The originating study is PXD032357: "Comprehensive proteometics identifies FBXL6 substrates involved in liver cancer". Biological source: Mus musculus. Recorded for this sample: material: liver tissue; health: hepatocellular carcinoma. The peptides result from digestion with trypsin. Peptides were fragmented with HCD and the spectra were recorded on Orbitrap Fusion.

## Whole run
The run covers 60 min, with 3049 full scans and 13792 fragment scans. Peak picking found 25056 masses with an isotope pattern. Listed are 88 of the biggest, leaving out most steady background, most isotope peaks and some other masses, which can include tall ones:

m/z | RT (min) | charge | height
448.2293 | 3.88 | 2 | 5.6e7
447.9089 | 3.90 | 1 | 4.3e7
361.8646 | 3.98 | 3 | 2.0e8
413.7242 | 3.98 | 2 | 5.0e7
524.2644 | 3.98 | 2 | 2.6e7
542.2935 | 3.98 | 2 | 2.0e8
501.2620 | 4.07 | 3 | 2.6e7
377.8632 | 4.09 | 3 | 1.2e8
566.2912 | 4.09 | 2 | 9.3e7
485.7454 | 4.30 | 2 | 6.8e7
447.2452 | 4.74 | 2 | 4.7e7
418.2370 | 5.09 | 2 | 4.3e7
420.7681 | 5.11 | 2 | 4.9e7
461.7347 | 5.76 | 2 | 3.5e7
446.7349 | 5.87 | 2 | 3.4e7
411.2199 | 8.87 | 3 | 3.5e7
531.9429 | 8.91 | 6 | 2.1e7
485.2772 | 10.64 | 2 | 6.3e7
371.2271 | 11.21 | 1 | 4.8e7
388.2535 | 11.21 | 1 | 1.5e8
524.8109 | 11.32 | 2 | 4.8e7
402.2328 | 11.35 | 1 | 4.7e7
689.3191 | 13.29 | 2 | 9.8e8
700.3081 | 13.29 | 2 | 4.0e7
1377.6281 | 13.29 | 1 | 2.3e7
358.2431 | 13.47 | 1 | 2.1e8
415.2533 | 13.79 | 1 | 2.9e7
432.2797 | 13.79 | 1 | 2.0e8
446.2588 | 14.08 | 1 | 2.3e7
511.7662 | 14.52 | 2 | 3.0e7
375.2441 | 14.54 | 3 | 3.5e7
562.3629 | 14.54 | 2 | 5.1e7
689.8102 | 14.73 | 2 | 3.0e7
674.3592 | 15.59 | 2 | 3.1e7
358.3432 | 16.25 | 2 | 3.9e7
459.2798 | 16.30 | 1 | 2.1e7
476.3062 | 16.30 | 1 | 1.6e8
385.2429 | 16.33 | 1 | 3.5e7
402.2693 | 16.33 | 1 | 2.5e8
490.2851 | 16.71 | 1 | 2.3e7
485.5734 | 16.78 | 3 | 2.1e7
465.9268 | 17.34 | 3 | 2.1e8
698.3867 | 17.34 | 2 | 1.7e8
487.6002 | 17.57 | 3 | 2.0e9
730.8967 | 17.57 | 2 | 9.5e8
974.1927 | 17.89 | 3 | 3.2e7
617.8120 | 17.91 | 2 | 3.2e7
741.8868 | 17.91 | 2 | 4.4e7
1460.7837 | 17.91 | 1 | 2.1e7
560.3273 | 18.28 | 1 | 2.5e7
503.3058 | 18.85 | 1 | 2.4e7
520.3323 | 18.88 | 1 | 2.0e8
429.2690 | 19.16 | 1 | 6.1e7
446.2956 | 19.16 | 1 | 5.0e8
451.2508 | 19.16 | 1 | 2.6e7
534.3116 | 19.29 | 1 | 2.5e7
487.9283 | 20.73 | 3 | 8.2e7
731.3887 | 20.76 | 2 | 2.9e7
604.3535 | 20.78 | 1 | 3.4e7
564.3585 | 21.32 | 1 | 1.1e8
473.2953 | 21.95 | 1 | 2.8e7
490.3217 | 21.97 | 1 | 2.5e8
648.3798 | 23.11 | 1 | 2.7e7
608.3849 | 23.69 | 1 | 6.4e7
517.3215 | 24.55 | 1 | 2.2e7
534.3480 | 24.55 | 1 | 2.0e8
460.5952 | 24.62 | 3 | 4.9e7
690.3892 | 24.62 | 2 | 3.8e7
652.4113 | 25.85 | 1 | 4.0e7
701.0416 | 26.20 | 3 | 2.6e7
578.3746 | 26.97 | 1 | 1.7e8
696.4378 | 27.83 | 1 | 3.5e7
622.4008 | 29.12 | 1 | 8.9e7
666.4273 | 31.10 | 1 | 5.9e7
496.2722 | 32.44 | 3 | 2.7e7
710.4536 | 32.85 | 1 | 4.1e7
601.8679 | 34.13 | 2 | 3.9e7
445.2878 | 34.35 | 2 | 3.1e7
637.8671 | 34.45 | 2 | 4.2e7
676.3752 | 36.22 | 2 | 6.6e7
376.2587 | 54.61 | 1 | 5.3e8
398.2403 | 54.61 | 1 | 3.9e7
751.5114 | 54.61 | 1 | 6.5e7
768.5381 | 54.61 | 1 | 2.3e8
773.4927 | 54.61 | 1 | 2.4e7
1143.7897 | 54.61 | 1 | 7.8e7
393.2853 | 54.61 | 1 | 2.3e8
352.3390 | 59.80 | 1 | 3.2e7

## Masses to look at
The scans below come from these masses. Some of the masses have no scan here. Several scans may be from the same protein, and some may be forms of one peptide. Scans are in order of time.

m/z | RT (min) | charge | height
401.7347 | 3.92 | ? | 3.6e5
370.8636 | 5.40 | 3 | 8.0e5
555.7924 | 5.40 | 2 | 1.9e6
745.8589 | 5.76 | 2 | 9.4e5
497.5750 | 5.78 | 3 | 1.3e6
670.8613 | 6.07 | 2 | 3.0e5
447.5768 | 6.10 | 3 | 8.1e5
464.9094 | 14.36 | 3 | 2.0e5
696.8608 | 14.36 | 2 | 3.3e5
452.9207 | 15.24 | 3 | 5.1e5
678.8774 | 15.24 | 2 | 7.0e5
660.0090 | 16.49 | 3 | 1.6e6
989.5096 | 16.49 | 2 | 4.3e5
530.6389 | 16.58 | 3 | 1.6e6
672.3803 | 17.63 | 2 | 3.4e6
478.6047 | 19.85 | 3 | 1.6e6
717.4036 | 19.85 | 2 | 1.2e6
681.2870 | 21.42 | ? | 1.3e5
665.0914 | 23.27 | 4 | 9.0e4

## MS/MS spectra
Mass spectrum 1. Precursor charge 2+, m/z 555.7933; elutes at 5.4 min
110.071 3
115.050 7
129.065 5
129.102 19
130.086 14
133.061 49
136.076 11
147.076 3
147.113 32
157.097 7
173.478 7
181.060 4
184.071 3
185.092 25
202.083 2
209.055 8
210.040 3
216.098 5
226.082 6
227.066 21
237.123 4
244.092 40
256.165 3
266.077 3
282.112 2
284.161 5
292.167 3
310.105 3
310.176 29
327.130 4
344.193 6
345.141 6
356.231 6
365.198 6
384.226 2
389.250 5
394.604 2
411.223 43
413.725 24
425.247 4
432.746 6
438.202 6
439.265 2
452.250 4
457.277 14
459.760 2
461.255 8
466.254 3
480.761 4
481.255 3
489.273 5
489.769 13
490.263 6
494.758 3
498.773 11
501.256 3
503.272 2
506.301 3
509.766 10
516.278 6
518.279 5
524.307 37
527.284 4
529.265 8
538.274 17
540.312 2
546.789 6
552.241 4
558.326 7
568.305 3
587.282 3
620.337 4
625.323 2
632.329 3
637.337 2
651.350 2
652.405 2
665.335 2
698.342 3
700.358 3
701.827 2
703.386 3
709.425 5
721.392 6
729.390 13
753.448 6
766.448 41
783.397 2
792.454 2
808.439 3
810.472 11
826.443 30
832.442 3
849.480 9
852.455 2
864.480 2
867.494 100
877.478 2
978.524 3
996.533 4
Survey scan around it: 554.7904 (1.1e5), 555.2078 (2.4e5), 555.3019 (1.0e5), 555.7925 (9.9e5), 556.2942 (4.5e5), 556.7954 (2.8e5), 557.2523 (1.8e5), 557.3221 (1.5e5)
Annotated peaks:
y1 +K 147.113
y2 +Y 310.176
y3 +T 411.223
y4 +I 524.307
y5 +K(gg) 766.448
y6 +T 867.494
b2 +DQ 244.092
b3 +T 345.141
b4 +K(gg) 587.282
b5 +I 700.358
y1-H2O 129.102
y1-NH3 130.086
y2-H2O 292.167
y4-H2O 506.301
y6-H2O 849.480
y6-H2O^2 425.247
y7-NH3 978.524
y7-H2O^2 489.273
y7-NH3^2 489.769
b2-H2O 226.082
b2-NH3 227.066
b3-H2O 327.130
b6-H2O 783.397
a2 216.098
prec-H2O^2 546.789
TK(gg) internal 344.193
K(gg)I internal 356.231
TK(gg)I-H2O internal 439.265
TK(gg)I internal 457.277
TK(gg)IT internal 558.326
K(gg)ITY internal 620.337
imm. Y 136.076
Possible peptides:
#1 DQTK(gg)ITYK 99%

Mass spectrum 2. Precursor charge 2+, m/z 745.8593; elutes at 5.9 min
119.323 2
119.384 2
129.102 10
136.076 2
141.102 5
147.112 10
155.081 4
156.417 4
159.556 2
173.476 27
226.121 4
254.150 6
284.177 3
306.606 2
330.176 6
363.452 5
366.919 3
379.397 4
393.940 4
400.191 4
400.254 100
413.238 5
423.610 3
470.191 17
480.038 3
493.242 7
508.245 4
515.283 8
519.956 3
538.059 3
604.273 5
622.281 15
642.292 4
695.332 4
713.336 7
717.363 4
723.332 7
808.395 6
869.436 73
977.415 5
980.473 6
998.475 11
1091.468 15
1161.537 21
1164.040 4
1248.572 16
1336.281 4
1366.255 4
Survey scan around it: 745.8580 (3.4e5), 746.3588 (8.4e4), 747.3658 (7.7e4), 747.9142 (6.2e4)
Annotated peaks:
y1 +K 147.112
y4 +PGV 400.254
y5 +D 515.283
y8 +PQE 869.436
y9 +E 998.475
y10 +Y 1161.537
y11 +S 1248.572
b2 +K(gg)S 330.176
b3 +Y 493.242
b4 +E 622.281
b8 1091.468
y1-H2O 129.102
y9-H2O 980.473
b4-H2O 604.273
PG internal 155.081
PGV internal 254.150
imm. Y 136.076
Possible peptides:
#1 K(gg)SYEPQEDPGVK 99%

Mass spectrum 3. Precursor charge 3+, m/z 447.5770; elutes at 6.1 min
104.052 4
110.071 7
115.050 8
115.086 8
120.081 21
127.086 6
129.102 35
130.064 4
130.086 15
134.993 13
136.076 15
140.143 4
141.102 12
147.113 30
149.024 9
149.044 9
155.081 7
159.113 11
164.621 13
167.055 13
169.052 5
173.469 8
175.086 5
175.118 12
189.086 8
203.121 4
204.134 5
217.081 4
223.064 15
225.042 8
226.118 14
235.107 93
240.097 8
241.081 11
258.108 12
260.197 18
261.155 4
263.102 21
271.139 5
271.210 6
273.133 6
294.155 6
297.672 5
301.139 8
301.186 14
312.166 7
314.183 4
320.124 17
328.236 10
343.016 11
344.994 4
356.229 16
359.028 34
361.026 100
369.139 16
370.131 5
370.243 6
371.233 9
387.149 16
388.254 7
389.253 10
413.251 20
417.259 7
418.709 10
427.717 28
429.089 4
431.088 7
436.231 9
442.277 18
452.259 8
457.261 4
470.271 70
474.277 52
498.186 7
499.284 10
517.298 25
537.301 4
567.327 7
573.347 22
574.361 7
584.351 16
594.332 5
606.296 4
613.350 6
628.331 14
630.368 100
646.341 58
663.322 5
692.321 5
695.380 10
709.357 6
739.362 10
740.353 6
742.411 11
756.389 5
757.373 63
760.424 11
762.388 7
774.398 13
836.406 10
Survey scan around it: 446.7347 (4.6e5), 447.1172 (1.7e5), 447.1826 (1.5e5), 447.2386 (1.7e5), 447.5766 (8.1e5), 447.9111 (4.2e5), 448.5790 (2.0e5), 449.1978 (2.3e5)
Annotated peaks:
y1 +K 147.113
y2 +I 260.197
y3 +Q 388.254
y4 +E 517.298
y5 +E 646.341
y6 +Q 774.398
y7^2 +P 436.231
b2 +K(gg)L 356.229
b3 +G 413.251
b4 +G 470.271
b5 +P 567.327
b6 +Q 695.380
y1-H2O 129.102
y1-NH3 130.086
y3-H2O 370.243
y4-H2O 499.284
y5-H2O 628.331
y6-H2O 756.389
y6-NH3 757.373
y7-NH3^2 427.717
b4-H2O 452.259
a2 328.236
a4 442.277
QEE-H2O internal 369.139
QEE internal 387.149
Possible peptides:
#1 K(gg)LGGPQEEQIK 99%

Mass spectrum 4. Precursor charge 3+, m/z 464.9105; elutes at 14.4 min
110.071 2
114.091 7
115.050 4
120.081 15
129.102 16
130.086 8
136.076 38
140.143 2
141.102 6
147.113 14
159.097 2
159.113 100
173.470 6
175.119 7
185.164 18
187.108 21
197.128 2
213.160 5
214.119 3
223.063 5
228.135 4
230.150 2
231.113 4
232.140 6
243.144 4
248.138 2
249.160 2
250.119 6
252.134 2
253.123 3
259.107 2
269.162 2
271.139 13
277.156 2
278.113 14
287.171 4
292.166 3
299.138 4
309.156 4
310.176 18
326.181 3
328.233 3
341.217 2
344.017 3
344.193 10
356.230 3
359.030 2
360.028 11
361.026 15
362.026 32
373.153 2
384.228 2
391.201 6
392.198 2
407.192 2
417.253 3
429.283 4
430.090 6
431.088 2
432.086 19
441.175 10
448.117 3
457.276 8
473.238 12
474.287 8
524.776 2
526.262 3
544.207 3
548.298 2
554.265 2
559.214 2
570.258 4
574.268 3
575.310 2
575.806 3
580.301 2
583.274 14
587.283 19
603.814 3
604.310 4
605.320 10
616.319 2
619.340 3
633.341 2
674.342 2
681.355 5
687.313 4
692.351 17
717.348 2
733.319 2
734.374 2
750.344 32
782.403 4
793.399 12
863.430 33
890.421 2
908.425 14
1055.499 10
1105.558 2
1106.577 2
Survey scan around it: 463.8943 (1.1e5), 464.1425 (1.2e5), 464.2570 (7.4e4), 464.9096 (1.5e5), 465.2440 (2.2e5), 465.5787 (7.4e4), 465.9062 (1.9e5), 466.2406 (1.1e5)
Annotated peaks:
y1 +K 147.113
y2 +Y 310.176
y3 +Y 473.238
y4 +N 587.283
y5 +Y 750.344
y6 +I 863.430
y7 +K(gg) 1105.558
y8^2 +T 603.814
b2 +SV 187.108
y1-H2O 129.102
y1-NH3 130.086
y2-H2O 292.166
y4-NH3 570.258
y5-NH3 733.319
a2 159.113
YNY internal 441.175
TK(gg)I internal 457.276
imm. Y 136.076
y8^2 isotope 604.310
Possible peptides:
#1 SVTK(gg)IYNYYK 99%

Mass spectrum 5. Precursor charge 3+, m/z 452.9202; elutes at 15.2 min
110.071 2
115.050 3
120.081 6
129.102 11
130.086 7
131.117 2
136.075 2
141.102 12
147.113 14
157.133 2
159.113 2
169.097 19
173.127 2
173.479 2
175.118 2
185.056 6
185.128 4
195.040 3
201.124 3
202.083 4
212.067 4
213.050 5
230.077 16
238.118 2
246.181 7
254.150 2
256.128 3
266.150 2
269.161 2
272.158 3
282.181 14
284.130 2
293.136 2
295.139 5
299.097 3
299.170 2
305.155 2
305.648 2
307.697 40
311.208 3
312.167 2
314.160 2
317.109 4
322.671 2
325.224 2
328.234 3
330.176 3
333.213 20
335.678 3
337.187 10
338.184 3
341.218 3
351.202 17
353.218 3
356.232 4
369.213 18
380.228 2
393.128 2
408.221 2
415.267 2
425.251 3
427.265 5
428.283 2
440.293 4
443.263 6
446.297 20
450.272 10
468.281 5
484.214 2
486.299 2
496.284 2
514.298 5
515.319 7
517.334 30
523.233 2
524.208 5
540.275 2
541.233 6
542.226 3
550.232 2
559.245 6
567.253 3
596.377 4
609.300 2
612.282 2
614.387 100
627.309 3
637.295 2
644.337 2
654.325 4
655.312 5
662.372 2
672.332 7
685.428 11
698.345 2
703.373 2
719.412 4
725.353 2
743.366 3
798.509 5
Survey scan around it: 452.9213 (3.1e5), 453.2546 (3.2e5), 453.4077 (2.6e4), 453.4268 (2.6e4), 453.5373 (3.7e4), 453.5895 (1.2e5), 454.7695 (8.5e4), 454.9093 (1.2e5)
Annotated peaks:
y1 +K 147.113
y2 +V 246.181
y3 +S 333.213
y4 +L 446.297
y5 +A 517.334
y6 +P 614.387
y6^2 307.697
y7 +A 685.428
y8 +L 798.509
b2 +DN 230.077
b3 +S 317.109
b4 +K(gg) 559.245
b5 +L 672.332
b6 +A 743.366
y1-H2O 129.102
y1-NH3 130.086
y4-H2O 428.283
y6-H2O 596.377
b2-H2O 212.067
b2-NH3 213.050
b3-H2O 299.097
b4-H2O 541.233
b4-NH3 542.226
b5-H2O 654.325
b6-H2O 725.353
a2 202.083
a5 644.337
AP-CO internal 141.102
LA-CO internal 157.133
AP internal 169.097
LS-CO internal 173.127
LA internal 185.128
LS internal 201.124
ALS-H2O internal 254.150
ALS internal 272.158
LAP internal 282.181
SK(gg)-H2O internal 312.167
K(gg)L-CO internal 328.234
SK(gg) internal 330.176
LAPA internal 353.218
K(gg)L internal 356.232
PALS internal 369.213
SK(gg)L-H2O internal 425.251
K(gg)LA internal 427.265
SK(gg)L internal 443.263
PALSV internal 468.281
SK(gg)LA internal 514.298
Possible peptides:
#1 DNSK(gg)LAPALSVK 99%

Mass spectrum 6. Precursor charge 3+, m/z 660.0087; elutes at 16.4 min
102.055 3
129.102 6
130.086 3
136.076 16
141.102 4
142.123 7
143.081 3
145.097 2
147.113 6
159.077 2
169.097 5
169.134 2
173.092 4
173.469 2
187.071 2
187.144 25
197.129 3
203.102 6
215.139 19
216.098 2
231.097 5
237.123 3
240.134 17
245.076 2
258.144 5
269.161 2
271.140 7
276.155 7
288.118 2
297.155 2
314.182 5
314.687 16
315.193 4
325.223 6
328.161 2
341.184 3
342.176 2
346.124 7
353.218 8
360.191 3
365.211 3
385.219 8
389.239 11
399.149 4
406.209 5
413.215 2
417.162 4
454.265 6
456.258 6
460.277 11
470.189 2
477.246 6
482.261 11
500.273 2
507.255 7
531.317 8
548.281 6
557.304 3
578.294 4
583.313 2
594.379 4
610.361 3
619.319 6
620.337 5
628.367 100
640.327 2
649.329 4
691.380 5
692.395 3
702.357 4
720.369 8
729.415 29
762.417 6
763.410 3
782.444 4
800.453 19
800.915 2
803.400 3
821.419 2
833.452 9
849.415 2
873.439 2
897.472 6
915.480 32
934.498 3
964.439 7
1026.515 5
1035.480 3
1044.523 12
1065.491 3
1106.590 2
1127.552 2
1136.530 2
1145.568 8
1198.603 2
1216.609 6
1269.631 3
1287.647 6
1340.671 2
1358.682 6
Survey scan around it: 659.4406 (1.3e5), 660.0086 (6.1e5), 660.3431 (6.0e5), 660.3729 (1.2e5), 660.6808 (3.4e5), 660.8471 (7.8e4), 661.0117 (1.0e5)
Annotated peaks:
y1 +K 147.113
y2 +E 276.155
y3 +L 389.239
y4 +A 460.277
y5 +A 531.317
y6 +P 628.367
y6^2 314.687
y7 +T 729.415
y7^2 365.211
y8 +A 800.453
y9 +D 915.480
y10 +E 1044.523
y11 +T 1145.568
y12 +A 1216.609
y13 +A 1287.647
y14 +A 1358.682
y15^2 +K(gg) 800.915
b2 +IT 215.139
b4 +YK(gg) 620.337
b5 +A 691.380
b6 +A 762.417
b7 +A 833.452
b8 +T 934.498
y1-H2O 129.102
y1-NH3 130.086
y2-H2O 258.144
y6-H2O 610.361
y8-H2O 782.444
y9-H2O 897.472
y10-H2O 1026.515
y11-H2O 1127.552
y12-H2O 1198.603
y13-H2O 1269.631
y14-H2O 1340.671
y16-H2O^2 873.439
b2-H2O 197.129
b3-H2O 360.191
a2 187.144
PA-CO internal 141.102
AA internal 143.081
AT-CO internal 145.097
DA-CO internal 159.077
PA internal 169.097
AT internal 173.092
DA internal 187.071
TE-CO internal 203.102
TE internal 231.097
PAA internal 240.134
ED internal 245.076
DAT internal 288.118
K(gg)A internal 314.182
ATPA internal 341.184
TED internal 346.124
PAAL internal 353.218
K(gg)AA internal 385.219
YK(gg) internal 406.209
ATED internal 417.162
K(gg)AAA internal 456.258
YK(gg)A internal 477.246
PAALE internal 482.261
TYK(gg) internal 507.255
YK(gg)AA internal 548.281
TYK(gg)A internal 578.294
imm. E 102.055
imm. Y 136.076
Possible peptides:
#1 ITYK(gg)AAATEDATPAALEK 99%

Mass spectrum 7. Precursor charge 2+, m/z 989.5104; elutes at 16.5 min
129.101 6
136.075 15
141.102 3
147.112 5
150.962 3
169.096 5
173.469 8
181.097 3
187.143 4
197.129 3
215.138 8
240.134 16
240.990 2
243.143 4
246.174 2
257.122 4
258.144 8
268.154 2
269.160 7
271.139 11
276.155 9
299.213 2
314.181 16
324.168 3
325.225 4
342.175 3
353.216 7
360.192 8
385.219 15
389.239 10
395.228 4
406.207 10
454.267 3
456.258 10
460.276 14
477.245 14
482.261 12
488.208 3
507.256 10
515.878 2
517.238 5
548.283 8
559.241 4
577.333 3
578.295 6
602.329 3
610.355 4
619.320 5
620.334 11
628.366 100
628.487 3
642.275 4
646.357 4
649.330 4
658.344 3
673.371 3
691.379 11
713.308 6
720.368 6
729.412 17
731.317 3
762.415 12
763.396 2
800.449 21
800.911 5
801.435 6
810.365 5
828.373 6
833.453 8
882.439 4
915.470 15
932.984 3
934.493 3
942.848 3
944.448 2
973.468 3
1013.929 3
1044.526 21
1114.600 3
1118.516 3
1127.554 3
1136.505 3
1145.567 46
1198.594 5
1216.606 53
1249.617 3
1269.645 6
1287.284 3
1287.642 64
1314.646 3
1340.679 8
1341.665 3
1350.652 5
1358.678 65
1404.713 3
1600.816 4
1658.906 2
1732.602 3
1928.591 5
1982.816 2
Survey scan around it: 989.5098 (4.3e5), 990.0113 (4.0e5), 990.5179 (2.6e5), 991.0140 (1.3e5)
The same neutral mass as scan 6, at another charge and at about the same time. Recurring here: scan 6's y8, y9, y10, y11, y12, y13, y14 and y15^2.
Annotated peaks:
y1 +K 147.112
y2 +E 276.155
y3 +L 389.239
y4 +A 460.276
y6 +PA 628.366
y7 +T 729.412
y8 +A 800.449
y9 +D 915.470
y10 +E 1044.526
y11 +T 1145.567
y12 +A 1216.606
y13 +A 1287.642
y14 +A 1358.678
y15 +K(gg) 1600.816
y15^2 800.911
y16^2 +Y 882.439
b2 +IT 215.138
b4 +YK(gg) 620.334
b5 +A 691.379
b6 +A 762.415
b7 +A 833.453
b8 +T 934.493
b12 1350.652
y1-H2O 129.101
y2-H2O 258.144
y6-H2O 610.355
y11-H2O 1127.554
y12-H2O 1198.594
y14-H2O 1340.679
b2-H2O 197.129
b3-H2O 360.192
b4-H2O 602.329
b5-H2O 673.371
a2 187.143
PA-CO internal 141.102
PA internal 169.096
PAA internal 240.134
K(gg)A internal 314.181
PAAL internal 353.216
K(gg)AA internal 385.219
YK(gg) internal 406.207
K(gg)AAA internal 456.258
YK(gg)A internal 477.245
PAALE internal 482.261
TYK(gg) internal 507.256
YK(gg)AA internal 548.283
TYK(gg)A internal 578.295
imm. Y 136.075
Possible peptides:
#1 ITYK(gg)AAATEDATPAALEK 99%

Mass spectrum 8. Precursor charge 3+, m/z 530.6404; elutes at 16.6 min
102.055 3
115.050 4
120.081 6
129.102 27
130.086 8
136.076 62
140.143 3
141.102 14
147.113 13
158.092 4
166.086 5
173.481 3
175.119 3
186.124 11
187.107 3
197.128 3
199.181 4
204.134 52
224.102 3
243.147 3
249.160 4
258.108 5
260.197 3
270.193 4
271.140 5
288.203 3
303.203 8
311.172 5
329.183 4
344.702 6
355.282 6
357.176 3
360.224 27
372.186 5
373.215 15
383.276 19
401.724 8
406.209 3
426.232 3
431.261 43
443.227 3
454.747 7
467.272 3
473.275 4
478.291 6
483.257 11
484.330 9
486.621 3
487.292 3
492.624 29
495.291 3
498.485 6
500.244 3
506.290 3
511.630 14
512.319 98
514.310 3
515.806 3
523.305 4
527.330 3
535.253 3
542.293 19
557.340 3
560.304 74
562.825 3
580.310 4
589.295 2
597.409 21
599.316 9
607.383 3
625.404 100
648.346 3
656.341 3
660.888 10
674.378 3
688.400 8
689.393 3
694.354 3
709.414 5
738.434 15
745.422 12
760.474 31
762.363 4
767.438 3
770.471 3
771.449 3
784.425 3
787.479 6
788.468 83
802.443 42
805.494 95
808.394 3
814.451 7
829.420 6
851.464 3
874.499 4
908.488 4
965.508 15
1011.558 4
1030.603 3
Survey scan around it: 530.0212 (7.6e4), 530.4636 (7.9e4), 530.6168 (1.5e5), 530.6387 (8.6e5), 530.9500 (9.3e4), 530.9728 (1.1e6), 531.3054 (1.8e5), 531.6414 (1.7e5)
Annotated peaks:
y1 +K 147.113
y2 +G 204.134
y3 +V 303.203
y4 +G 360.224
y5 +A 431.261
y6 +E 560.304
y7 +K(gg) 802.443
y7^2 401.724
y8 +Y 965.508
y8^2 483.257
b2 +RL 270.193
b3 +I 383.276
b4 +E 512.319
b5 +L 625.404
b6 +Y 788.468
b7 +K(gg) 1030.603
b7^2 515.806
y1-H2O 129.102
y1-NH3 130.086
y2-H2O 186.124
y2-NH3 187.107
y6-H2O 542.293
y7-H2O 784.425
b4-NH3 495.291
a3 355.282
a5 597.409
a6 760.474
EAG internal 258.108
EAGV internal 357.176
K(gg)E internal 372.186
YK(gg) internal 406.209
K(gg)EA internal 443.227
K(gg)EAG internal 500.244
YK(gg)E internal 535.253
imm. E 102.055
imm. Y 136.076
Possible peptides:
#1 RLIELYK(gg)EAGVGK 99%

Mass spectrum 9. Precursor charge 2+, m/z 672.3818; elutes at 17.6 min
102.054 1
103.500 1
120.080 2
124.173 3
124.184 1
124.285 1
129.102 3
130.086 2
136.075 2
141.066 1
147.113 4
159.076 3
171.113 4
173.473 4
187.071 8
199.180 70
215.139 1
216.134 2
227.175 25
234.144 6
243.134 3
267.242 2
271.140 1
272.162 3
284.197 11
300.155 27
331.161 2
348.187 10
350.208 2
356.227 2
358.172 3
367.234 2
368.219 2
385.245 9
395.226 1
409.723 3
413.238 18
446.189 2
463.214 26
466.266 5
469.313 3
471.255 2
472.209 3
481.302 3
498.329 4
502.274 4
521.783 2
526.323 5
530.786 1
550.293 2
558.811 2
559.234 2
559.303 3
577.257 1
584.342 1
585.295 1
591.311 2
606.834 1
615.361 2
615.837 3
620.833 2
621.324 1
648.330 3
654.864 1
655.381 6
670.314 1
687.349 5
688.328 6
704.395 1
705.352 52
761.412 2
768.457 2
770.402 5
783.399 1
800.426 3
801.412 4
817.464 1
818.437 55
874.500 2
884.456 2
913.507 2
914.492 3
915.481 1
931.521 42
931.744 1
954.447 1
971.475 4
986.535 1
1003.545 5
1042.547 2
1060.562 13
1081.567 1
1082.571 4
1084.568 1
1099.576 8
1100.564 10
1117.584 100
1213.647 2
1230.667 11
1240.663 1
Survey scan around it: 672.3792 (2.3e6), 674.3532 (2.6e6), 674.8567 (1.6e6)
Annotated peaks:
y1 +K 147.113
y2 +S 234.144
y3 +N 348.187
y4 +D 463.214
y5 +K(gg) 705.352
y6 +L 818.437
y6^2 409.723
y7 +L 931.521
y7^2 466.266
y8 +E 1060.562
y8^2 530.786
y9 +G 1117.584
y10 +L 1230.667
y10^2 615.837
b2 +LL 227.175
b3 +G 284.197
b4 +E 413.238
b5 +L 526.323
y1-H2O 129.102
y1-NH3 130.086
y2-H2O 216.134
y3-NH3 331.161
y4-NH3 446.189
y5-NH3 688.328
y6-H2O 800.426
y6-NH3 801.412
y7-H2O 913.507
y7-NH3 914.492
y8-H2O 1042.547
y8-H2O^2 521.783
y9-H2O 1099.576
y9-NH3 1100.564
y9-H2O^2 550.293
y10-NH3 1213.647
y10-H2O^2 606.834
b4-H2O 395.226
a2 199.180
a4 385.245
a5 498.329
GE-CO internal 159.076
LG internal 171.113
GE internal 187.071
EL-CO internal 215.139
EL internal 243.134
LGE internal 300.155
LK(gg) internal 356.227
K(gg)D internal 358.172
LLK(gg) internal 469.313
LK(gg)D internal 471.255
LLK(gg)D internal 584.342
LK(gg)DN internal 585.295
imm. E 102.054
Possible peptides:
#1 LLGELLK(gg)DNSK 99%

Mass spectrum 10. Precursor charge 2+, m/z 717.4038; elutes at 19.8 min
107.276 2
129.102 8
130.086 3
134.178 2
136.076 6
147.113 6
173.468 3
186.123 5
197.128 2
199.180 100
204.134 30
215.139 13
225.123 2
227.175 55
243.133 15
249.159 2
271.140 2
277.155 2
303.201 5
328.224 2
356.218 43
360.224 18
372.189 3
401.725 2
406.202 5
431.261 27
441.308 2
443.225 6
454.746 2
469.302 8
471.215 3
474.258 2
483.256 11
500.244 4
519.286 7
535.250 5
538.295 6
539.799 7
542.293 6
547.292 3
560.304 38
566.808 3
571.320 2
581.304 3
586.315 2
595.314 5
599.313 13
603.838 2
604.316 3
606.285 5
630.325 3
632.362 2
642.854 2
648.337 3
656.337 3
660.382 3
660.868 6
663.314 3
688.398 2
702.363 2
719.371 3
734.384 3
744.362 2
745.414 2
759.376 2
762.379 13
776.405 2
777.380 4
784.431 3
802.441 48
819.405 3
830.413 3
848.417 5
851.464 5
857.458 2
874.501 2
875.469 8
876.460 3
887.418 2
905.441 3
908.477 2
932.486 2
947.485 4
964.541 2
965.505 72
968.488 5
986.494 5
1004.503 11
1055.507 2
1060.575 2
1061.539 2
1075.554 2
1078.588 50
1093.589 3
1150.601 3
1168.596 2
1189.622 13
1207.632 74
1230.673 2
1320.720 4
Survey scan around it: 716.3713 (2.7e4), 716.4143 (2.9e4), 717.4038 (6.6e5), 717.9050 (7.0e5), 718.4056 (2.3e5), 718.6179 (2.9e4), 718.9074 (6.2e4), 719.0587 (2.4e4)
Compared with scan 8, this peptide measures about 156.11 Da lighter. The peaks in common include that scan's y3, y4, y5, y6, y7, y7^2, y8 and y8^2. Moved by the same mass: that scan's b3 to 227.175 (b2 here), b4 to 356.218 (b3 here), b5 to 469.302 (b4 here), b6 to 632.362 (b5 here), b7 to 874.501 (b6 here).
Annotated peaks:
y1 +K 147.113
y2 +G 204.134
y3 +V 303.201
y4 +G 360.224
y5 +A 431.261
y6 +E 560.304
y7 +K(gg) 802.441
y7^2 401.725
y8 +Y 965.505
y8^2 483.256
y9 +L 1078.588
y9^2 539.799
y10 +E 1207.632
y10^2 604.316
y11 +I 1320.720
b2 +LI 227.175
b3 +E 356.218
b4 +L 469.302
b5 +Y 632.362
b6 +K(gg) 874.501
b10 1230.673
y1-H2O 129.102
y1-NH3 130.086
y2-H2O 186.123
y6-H2O 542.293
y7-H2O 784.431
y9-H2O 1060.575
y10-H2O 1189.622
y10-H2O^2 595.314
a2 199.180
a3 328.224
a4 441.308
IE-CO internal 215.139
IE-H2O internal 225.123
IE internal 243.133
LY-CO internal 249.159
LY internal 277.155
K(gg)E internal 372.189
K(gg)EA internal 443.225
K(gg)EAG internal 500.244
YK(gg)E internal 535.250
YK(gg)EA internal 606.285
ELYK(gg) internal 648.337
imm. Y 136.076
Possible peptides:
#1 LIELYK(gg)EAGVGK 99%

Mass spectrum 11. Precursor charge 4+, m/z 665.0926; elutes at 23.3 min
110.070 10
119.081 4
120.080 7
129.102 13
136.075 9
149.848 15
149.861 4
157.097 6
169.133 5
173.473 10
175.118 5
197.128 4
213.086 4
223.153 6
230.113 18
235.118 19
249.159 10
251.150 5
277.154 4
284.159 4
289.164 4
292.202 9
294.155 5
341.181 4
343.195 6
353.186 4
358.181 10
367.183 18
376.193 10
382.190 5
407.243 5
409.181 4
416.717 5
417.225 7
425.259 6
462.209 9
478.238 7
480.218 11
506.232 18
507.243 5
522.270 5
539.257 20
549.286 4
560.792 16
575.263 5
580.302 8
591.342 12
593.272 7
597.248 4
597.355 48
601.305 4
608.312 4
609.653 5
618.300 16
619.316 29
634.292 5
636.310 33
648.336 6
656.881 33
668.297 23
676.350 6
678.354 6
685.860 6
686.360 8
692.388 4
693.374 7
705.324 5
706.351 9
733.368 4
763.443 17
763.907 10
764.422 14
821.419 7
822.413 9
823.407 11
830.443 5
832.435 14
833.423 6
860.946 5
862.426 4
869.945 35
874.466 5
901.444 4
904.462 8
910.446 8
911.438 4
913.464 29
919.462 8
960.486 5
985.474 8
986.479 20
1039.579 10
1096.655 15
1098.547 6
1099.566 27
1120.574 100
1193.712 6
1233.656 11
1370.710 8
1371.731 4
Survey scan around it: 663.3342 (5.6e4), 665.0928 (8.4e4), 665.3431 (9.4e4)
Annotated peaks:
y1 +R 175.118
y3 +GG 289.164
y4 +S 376.193
y5 +Y 539.257
y6 +E 668.297
y7 +K(gg) 910.446
y9 +PL 1120.574
y9^2 560.792
y10 +I 1233.656
y11 +H 1370.710
y11^2 685.860
y13^2 +GV 763.907
y14^2 +D 821.419
y15^2 +P 869.945
y15^3 580.302
y16^2 +S 913.464
b2 +GV 157.097
b5 +PHS 478.238
b6 +A 549.286
b7 +S 636.310
b8 +P 733.368
b8^2 367.183
b9 +V 832.435
b9^2 416.717
b10 +S 919.462
b18^2 874.466
y4-H2O 358.181
y15-H2O^2 860.946
y16-H2O^2 904.462
b7-H2O 618.300
b10-H2O 901.444
a2 129.102
a7 608.312
VP-CO internal 169.133
VP internal 197.128
PD internal 213.086
HI-CO internal 223.153
PH internal 235.118
HI internal 251.150
SPV internal 284.159
GVH internal 294.155
GVHI internal 407.243
DGVH internal 409.181
PHSAS internal 480.218
PDGVH internal 506.232
PDGVHI internal 619.316
LK(gg)EY internal 648.336
imm. H 110.070
imm. Y 136.075
y11^2 isotope 686.360
Possible peptides:
#1 GVPHSASPVSPDGVHIPLK(gg)EYSGGR 99%

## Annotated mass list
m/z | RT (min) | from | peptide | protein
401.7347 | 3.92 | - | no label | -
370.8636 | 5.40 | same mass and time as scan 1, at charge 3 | DQTK(gg)ITYK | Slc10a1
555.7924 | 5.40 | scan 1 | DQTK(gg)ITYK | Slc10a1
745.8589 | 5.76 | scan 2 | K(gg)SYEPQEDPGVK | Taldo1
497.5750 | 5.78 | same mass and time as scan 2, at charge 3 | K(gg)SYEPQEDPGVK | Taldo1
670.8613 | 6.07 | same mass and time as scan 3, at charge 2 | K(gg)LGGPQEEQIK | Taldo1
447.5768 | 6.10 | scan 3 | K(gg)LGGPQEEQIK | Taldo1
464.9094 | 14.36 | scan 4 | SVTK(gg)IYNYYK | Taldo1
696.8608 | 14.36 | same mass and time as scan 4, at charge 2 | SVTK(gg)IYNYYK | Taldo1
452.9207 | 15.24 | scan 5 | DNSK(gg)LAPALSVK | Taldo1
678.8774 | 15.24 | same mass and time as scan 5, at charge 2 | DNSK(gg)LAPALSVK | Taldo1
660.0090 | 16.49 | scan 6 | ITYK(gg)AAATEDATPAALEK | Slc10a1
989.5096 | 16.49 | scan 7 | ITYK(gg)AAATEDATPAALEK | Slc10a1
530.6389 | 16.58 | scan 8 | RLIELYK(gg)EAGVGK | Taldo1
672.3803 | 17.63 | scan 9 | LLGELLK(gg)DNSK | Taldo1
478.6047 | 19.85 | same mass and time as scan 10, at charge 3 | LIELYK(gg)EAGVGK | Taldo1
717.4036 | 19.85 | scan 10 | LIELYK(gg)EAGVGK | Taldo1
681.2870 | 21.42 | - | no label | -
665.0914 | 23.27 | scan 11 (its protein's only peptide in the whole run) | GVPHSASPVSPDGVHIPLK(gg)EYSGGR | Rhbdf2 (rests on one peptide)

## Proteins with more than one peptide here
- Scans 1, 6 and 7: 2 peptides of Hepatic sodium/bile acid cotransporter (Slc10a1, O08705). These scans cover residues 315-336 of its 362 residues.
- Scans 2, 3, 4, 5, 8, 9 and 10: 7 peptides of Transaldolase (Taldo1, Q93092). These scans cover residues 71-81, 124-136, 204-225 and 259-277 of its 337 residues.